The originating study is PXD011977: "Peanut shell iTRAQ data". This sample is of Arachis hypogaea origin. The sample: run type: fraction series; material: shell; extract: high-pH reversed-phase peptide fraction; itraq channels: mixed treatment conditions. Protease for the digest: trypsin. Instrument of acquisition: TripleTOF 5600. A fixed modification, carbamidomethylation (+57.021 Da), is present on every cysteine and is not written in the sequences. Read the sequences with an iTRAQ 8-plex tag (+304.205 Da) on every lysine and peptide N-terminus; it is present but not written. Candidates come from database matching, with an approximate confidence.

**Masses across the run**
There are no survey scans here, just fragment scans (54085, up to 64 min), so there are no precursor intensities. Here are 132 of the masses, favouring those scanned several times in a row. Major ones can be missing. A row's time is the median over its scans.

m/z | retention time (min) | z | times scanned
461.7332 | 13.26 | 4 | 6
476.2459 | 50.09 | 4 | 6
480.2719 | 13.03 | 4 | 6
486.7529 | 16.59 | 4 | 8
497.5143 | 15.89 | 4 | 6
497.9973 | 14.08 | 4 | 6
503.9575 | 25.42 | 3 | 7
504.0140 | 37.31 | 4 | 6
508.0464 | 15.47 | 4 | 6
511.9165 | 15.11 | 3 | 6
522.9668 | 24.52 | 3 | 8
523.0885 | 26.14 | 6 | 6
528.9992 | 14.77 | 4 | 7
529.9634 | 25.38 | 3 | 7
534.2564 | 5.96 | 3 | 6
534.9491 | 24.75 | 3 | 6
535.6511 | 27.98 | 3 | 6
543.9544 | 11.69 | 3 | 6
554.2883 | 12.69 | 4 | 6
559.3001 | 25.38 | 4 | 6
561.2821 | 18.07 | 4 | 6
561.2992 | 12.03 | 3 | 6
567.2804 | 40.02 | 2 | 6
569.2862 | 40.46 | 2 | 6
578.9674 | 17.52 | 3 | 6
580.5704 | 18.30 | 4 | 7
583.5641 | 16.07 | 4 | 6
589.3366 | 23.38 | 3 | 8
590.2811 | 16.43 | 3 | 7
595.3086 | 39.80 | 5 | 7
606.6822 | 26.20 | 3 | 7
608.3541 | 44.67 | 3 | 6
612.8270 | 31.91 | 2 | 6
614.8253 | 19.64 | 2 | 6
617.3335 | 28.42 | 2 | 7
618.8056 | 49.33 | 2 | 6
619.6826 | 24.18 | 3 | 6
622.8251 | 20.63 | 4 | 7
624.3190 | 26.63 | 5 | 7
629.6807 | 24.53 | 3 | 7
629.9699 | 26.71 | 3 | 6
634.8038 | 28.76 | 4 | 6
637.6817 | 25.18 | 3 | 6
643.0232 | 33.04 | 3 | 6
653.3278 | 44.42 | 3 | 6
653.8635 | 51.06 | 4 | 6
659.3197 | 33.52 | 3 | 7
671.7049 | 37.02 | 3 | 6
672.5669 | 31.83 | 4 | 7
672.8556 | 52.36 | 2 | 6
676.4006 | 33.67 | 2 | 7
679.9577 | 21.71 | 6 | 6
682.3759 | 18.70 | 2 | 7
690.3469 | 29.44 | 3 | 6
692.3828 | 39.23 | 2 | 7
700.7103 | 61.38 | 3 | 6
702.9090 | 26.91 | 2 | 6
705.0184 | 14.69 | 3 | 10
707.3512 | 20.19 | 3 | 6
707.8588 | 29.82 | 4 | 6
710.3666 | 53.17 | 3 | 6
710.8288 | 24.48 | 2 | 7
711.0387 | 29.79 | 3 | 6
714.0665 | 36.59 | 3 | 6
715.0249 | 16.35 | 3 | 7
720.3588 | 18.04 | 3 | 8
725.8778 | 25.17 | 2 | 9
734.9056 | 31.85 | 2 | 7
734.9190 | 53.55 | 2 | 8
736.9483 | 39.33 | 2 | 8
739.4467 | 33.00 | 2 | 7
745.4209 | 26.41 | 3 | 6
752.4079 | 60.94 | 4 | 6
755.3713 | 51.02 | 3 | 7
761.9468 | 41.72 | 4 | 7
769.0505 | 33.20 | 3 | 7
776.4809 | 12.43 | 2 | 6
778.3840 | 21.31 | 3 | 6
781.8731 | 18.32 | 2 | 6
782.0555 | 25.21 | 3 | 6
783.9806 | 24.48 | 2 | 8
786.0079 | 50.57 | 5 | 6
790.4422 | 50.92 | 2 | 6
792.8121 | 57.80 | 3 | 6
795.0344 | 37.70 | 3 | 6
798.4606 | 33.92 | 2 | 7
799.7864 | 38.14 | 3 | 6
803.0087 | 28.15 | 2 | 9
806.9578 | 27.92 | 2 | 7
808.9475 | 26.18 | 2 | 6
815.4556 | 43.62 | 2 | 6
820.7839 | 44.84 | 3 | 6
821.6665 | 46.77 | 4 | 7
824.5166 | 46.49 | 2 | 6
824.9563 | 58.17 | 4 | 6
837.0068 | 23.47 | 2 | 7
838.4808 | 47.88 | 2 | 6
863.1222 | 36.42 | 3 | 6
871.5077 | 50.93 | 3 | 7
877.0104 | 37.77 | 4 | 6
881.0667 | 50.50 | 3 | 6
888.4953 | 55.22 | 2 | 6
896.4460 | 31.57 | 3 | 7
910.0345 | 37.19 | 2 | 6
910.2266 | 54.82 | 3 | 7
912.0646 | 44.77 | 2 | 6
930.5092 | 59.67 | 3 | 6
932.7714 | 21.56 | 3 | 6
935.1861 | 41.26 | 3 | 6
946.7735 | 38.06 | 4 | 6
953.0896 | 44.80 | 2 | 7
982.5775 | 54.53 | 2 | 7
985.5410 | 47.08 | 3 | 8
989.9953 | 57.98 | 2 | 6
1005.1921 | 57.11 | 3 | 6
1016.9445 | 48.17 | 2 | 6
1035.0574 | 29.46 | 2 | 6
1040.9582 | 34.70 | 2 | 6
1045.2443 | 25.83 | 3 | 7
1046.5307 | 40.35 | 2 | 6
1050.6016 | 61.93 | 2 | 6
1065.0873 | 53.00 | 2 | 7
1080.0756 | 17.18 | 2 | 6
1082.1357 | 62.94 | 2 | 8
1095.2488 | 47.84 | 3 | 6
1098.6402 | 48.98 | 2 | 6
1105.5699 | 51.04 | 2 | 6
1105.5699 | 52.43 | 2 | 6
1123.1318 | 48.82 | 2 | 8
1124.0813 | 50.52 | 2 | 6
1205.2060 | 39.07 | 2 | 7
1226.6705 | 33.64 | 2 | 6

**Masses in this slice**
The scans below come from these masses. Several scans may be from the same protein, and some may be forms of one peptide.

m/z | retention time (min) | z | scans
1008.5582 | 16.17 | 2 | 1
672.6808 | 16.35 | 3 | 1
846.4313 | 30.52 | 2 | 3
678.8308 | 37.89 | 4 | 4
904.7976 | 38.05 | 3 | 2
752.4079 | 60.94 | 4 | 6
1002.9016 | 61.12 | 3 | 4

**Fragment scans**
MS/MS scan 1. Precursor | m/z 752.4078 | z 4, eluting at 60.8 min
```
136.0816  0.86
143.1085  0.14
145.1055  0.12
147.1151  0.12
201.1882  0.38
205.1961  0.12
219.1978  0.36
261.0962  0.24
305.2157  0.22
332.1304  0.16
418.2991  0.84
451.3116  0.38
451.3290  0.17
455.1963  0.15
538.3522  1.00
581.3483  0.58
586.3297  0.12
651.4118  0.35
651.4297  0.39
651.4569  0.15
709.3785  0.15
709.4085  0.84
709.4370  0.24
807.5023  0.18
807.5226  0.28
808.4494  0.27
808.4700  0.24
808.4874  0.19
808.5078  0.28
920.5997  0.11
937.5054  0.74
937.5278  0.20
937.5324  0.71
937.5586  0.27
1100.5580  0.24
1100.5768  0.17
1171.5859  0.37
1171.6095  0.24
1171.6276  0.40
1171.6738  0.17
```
Peptide matches:
1. LYQVEYAMEAIGNAGTAIGVLSK [almost certain]
Protein: a variant or close relative of non-specific serine/threonine protein kinase (Ahy_B04g071544, A0A444ZKY1)
Peak identities: [(418.2991, "b1"), (451.3116, "y1"), (538.3522, "y2"), (651.4297, "y3"), (709.4085, "b3"), (807.5226, "y5"), (808.4874, "b4"), (920.5997, "y6"), (937.5278, "b5"), (1100.5768, "b6"), (1171.6276, "b7")]

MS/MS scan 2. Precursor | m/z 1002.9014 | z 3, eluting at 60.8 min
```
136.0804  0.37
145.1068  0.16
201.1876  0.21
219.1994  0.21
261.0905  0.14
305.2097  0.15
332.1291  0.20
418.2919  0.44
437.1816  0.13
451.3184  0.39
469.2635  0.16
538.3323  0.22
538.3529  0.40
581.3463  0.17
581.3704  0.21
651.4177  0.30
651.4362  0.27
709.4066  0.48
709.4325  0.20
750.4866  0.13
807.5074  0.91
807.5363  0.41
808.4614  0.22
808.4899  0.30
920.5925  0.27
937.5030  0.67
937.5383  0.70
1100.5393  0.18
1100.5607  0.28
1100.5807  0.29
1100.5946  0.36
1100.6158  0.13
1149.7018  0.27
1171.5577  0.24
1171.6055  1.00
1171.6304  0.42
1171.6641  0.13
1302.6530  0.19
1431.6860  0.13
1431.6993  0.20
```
Same neutral mass as scan 1, in a different charge state and at about the same time. The peaks in common include scan 1's b5, b6, b7, y1, y2, y3, y5 and y6.
Peptide matches:
1. LYQVEYAMEAIGNAGTAIGVLSK [almost certain]
Protein: a variant or close relative of non-specific serine/threonine protein kinase (Ahy_B04g071544, A0A444ZKY1)
Peak identities: [(261.0905, "int ME"), (332.1291, "int AME"), (418.2919, "b1"), (451.3184, "y1"), (538.3323, "y8-NH3++"), (538.3529, "y2"), (581.3704, "b2"), (651.4362, "y3"), (709.4066, "b3"), (807.5363, "y5"), (808.4899, "b4"), (920.5925, "y6"), (937.5383, "b5"), (1100.5946, "b6"), (1149.7018, "y9"), (1171.6304, "b7"), (1302.6530, "b8"), (1431.6993, "b9")]

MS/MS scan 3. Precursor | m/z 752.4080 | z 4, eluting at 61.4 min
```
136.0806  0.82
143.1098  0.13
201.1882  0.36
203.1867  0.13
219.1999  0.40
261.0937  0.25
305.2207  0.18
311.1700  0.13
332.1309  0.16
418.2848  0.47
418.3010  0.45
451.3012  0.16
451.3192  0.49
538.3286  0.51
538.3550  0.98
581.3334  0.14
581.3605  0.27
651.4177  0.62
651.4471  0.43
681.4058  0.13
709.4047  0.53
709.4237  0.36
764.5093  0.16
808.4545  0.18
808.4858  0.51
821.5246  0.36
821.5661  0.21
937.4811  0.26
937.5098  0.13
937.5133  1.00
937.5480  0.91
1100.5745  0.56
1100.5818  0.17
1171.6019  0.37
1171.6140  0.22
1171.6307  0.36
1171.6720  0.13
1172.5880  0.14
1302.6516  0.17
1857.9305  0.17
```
Peptide matches:
1. LYQVEYAMEAIGNAGSAIGILSK [almost certain]
Protein: non-specific serine/threonine protein kinase (Ahy_B04g071544, A0A444ZKY1)
Peak identities: [(418.3010, "b1"), (451.3192, "y1"), (538.3286, "y8-NH3++"), (538.3550, "y2"), (581.3605, "b2"), (651.4471, "y3"), (709.4237, "b3"), (764.5093, "y4"), (808.4858, "b4"), (821.5246, "y5"), (937.5133, "b5"), (1100.5818, "b6"), (1171.6307, "b7"), (1302.6516, "b8"), (1857.9305, "b14")]

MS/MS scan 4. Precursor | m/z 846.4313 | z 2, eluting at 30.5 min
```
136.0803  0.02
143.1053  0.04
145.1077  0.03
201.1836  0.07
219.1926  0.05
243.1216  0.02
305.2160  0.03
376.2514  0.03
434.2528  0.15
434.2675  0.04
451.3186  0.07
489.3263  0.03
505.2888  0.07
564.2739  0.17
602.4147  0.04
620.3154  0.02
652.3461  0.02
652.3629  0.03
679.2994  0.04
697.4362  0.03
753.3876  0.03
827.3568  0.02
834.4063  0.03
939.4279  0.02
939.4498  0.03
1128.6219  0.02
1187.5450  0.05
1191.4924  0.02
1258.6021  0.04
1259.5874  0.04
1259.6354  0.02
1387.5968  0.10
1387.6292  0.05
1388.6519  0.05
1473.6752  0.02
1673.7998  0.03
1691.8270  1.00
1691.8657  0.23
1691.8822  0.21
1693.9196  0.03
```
Peptide matches:
1. EAFTLFDTSGSGR [almost certain]
Protein: EF-hand domain-containing protein (Ahy_A05g025851, A0A444Z8W2)
Peak identities: [(434.2528, "b1"), (505.2888, "b2"), (564.2739, "y6"), (652.3629, "b3"), (679.2994, "y7"), (939.4498, "y9"), (1258.6021, "y12")]

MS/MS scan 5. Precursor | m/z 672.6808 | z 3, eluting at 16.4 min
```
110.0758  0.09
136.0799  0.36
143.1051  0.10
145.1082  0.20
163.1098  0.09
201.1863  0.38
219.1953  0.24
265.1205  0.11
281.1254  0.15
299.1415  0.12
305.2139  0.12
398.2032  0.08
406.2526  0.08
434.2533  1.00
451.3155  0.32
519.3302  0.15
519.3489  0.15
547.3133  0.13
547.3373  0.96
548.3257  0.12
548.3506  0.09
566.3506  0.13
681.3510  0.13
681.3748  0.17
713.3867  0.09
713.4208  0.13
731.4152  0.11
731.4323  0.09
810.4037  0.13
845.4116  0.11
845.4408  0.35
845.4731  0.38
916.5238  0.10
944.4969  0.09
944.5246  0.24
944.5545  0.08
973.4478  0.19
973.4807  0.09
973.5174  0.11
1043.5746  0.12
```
Peptide matches:
1. EIPSNVVYEDDK [almost certain]
Protein: HIT domain-containing protein (Ahy_A07g034535, A0A445CC42)
Peak identities: [(305.2139, "whole tag"), (398.2032, "int PSNV"), (406.2526, "a1"), (434.2533, "b1"), (451.3155, "y1"), (519.3489, "a2"), (547.3373, "b2"), (548.3257, "y2-H2O"), (566.3506, "y2"), (681.3748, "y3"), (713.4208, "b4-H2O"), (731.4323, "b4"), (810.4037, "y4"), (845.4731, "b5"), (944.5246, "b6"), (973.4807, "y5")]

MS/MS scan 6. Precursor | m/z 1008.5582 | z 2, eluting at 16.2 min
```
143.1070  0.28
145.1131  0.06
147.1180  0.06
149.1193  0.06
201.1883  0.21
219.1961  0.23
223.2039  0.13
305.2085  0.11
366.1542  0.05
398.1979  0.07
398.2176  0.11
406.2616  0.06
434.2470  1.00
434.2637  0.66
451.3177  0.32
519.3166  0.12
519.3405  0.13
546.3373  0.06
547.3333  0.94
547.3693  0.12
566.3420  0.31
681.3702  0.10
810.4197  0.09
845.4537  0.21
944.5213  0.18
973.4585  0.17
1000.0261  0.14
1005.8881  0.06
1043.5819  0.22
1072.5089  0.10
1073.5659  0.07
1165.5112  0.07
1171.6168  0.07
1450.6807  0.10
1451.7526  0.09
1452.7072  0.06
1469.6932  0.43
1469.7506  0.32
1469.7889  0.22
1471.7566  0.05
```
Same neutral mass as scan 5, in a different charge state and at about the same time. The peaks in common include scan 5's b1, b2, b5, b6, y1, y2, y3 and y4.
Peptide matches:
1. EIPSNVVYEDDK [almost certain]
Protein: HIT domain-containing protein (Ahy_A07g034535, A0A445CC42)
Peak identities: [(406.2616, "a1"), (434.2470, "b1"), (451.3177, "y1"), (519.3405, "a2"), (547.3333, "b2"), (566.3420, "y2"), (681.3702, "y3"), (810.4197, "y4"), (845.4537, "b5"), (944.5213, "b6"), (1000.0261, "prec-NH3++"), (1171.6168, "y7"), (1451.7526, "y10-H2O"), (1452.7072, "y10-NH3"), (1469.7506, "y10")]

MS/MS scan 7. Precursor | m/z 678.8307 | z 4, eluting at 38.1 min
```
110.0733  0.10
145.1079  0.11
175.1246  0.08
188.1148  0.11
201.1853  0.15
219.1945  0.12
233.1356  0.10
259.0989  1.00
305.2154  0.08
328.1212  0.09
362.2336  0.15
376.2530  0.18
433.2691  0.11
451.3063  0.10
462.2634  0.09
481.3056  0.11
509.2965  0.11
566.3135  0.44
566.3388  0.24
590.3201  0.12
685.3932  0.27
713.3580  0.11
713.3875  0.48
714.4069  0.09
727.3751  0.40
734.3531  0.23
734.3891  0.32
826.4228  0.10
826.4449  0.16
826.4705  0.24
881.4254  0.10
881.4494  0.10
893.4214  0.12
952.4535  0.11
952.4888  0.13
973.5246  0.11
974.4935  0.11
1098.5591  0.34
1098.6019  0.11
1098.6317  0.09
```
Peptide matches:
1. GFGFITPDDGGEELFVHQSSIR [almost certain]
Protein: Uncharacterized protein (Ahy_B03g067931, A0A445A8H5)
Peak identities: [(110.0733, "H immonium"), (362.2336, "b1"), (462.2634, "y4"), (481.3056, "a2"), (509.2965, "b2"), (566.3135, "b3"), (590.3201, "y5"), (685.3932, "a4"), (713.3875, "b4"), (727.3751, "y6"), (826.4449, "y7"), (826.4705, "b5"), (893.4214, "y16++"), (973.5246, "y8")]

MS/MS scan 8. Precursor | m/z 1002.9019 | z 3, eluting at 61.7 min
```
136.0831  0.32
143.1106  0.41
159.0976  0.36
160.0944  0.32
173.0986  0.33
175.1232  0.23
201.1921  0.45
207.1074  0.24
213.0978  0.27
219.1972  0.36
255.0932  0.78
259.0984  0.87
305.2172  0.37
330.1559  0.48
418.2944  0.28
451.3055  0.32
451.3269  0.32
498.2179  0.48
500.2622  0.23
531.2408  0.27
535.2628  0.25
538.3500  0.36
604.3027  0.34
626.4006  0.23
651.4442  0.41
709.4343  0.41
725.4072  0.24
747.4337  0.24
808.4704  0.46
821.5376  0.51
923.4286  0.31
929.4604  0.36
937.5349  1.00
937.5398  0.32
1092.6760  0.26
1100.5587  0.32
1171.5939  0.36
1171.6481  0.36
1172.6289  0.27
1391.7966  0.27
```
Same neutral mass as scan 3, in a different charge state and at about the same time. Recurring here: scan 3's b1, b5, b7, y1, y2, y3 and y5.
Peptide matches:
1. LYQVEYAMEAIGNAGSAIGILSK [highly likely]
Protein: non-specific serine/threonine protein kinase (Ahy_B04g071544, A0A444ZKY1)
Peak identities: [(418.2944, "b1"), (451.3269, "y1"), (538.3500, "y2"), (651.4442, "y3"), (821.5376, "y5"), (937.5349, "b5"), (1092.6760, "y8"), (1171.6481, "b7"), (1391.7966, "y12")]

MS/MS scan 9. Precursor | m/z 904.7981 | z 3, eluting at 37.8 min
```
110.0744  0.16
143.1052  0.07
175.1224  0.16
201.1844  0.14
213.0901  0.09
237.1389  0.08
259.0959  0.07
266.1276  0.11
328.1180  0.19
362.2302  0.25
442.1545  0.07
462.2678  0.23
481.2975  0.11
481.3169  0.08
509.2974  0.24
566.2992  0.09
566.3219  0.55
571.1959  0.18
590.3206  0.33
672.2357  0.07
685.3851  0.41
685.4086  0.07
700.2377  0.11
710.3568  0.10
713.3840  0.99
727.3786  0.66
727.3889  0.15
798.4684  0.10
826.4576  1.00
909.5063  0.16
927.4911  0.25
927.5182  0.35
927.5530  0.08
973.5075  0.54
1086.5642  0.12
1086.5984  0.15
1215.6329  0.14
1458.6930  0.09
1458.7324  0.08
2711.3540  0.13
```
Same neutral mass as scan 7, in a different charge state and at about the same time. Recurring here: scan 7's b2, b3, b4, y4, y5, y6, y7 and y8.
Peptide matches:
1. GFGFITPDDGGEELFVHQSSIR [almost certain]
Protein: Uncharacterized protein (Ahy_B03g067931, A0A445A8H5)
Peak identities: [(175.1224, "y1"), (362.2302, "b1"), (442.1545, "int PDDGG"), (462.2678, "y4"), (481.3169, "a2"), (509.2974, "b2"), (566.3219, "b3"), (571.1959, "int PDDGGE"), (590.3206, "y5"), (710.3568, "y6-NH3"), (713.3840, "b4"), (727.3889, "y6"), (826.4576, "y7"), (909.5063, "b6-H2O"), (927.5182, "b6"), (973.5075, "y8"), (1086.5984, "y9"), (1215.6329, "y10"), (1458.7324, "y13")]

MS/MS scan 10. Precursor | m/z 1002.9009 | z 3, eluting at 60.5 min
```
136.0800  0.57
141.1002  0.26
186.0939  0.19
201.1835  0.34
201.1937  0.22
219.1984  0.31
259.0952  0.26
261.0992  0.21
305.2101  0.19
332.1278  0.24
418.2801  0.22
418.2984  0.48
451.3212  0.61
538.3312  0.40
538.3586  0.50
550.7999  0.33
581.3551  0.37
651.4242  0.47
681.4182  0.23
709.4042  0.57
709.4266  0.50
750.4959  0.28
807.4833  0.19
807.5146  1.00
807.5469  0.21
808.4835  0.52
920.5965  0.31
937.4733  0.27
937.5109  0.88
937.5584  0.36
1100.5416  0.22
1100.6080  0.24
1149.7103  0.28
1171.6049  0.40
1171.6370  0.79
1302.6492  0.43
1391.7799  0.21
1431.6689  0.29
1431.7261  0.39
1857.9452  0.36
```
Same precursor as scan 2 and at about the same time. Shared peaks include that scan's b7, b8, b9, y1, y2, y3, y6 and y9.
Peptide matches:
1. LYQVEYAMEAIGNAGTAIGVLSK [almost certain]
Protein: a variant or close relative of non-specific serine/threonine protein kinase (Ahy_B04g071544, A0A444ZKY1)
Peak identities: [(305.2101, "whole tag"), (332.1278, "int AME"), (418.2984, "b1"), (451.3212, "y1"), (538.3312, "y8-NH3++"), (538.3586, "y2"), (581.3551, "b2"), (651.4242, "y3"), (681.4182, "a3"), (709.4266, "b3"), (750.4959, "y4"), (807.5146, "y5"), (808.4835, "b4"), (920.5965, "y6"), (937.5109, "b5"), (1100.6080, "b6"), (1149.7103, "y9"), (1171.6370, "b7"), (1302.6492, "b8"), (1431.7261, "b9"), (1857.9452, "b14")]

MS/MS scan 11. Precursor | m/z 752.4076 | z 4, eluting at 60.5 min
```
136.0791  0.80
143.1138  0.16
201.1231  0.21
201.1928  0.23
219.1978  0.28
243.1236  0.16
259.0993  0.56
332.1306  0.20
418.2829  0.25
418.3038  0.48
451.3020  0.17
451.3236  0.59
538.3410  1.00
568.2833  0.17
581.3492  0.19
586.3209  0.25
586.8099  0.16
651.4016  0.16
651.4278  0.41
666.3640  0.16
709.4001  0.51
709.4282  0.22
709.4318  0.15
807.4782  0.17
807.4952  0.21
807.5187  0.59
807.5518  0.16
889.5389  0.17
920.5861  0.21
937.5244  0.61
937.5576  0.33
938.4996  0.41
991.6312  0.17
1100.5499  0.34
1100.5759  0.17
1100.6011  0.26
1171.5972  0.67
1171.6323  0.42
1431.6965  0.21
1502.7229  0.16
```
The same precursor as scan 1 and at about the same time. Recurring here: scan 1's b5, b6, b7, y1, y2, y3, y5 and y6.
Peptide matches:
1. LYQVEYAMEAIGNAGTAIGVLSK [almost certain]
Protein: a variant or close relative of non-specific serine/threonine protein kinase (Ahy_B04g071544, A0A444ZKY1)
Peak identities: [(201.1231, "int LS"), (418.3038, "b1"), (451.3236, "y1"), (538.3410, "y2"), (581.3492, "b2"), (651.4278, "y3"), (709.4282, "b3"), (807.5187, "y5"), (920.5861, "y6"), (937.5244, "b5"), (991.6312, "y7"), (1100.6011, "b6"), (1171.6323, "b7"), (1431.6965, "b9"), (1502.7229, "b10")]

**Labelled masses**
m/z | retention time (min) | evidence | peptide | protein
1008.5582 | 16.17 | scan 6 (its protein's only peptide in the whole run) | EIPSNVVYEDDK | HIT domain-containing protein (A0A445CC42) (rests on one peptide)
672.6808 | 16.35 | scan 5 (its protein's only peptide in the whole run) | EIPSNVVYEDDK | HIT domain-containing protein (A0A445CC42) (rests on one peptide)
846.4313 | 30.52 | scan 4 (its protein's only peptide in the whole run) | EAFTLFDTSGSGR | EF-hand domain-containing protein (A0A444Z8W2) (rests on one peptide)
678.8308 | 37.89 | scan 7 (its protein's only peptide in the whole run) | GFGFITPDDGGEELFVHQSSIR | Uncharacterized protein (A0A445A8H5) (rests on one peptide)
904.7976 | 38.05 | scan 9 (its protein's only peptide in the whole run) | GFGFITPDDGGEELFVHQSSIR | Uncharacterized protein (A0A445A8H5) (rests on one peptide)
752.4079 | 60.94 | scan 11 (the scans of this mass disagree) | LYQVEYAMEAIGNAGTAIGVLSK | a variant or close relative of non-specific serine/threonine protein kinase (A0A444ZKY1)
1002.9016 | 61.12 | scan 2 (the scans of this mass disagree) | LYQVEYAMEAIGNAGTAIGVLSK | a variant or close relative of non-specific serine/threonine protein kinase (A0A444ZKY1)

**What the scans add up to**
- Scans 1, 2, 3, 8, 10 and 11: 2 peptides of non-specific serine/threonine protein kinase (Ahy_B04g071544, A0A444ZKY1) or of its close relatives.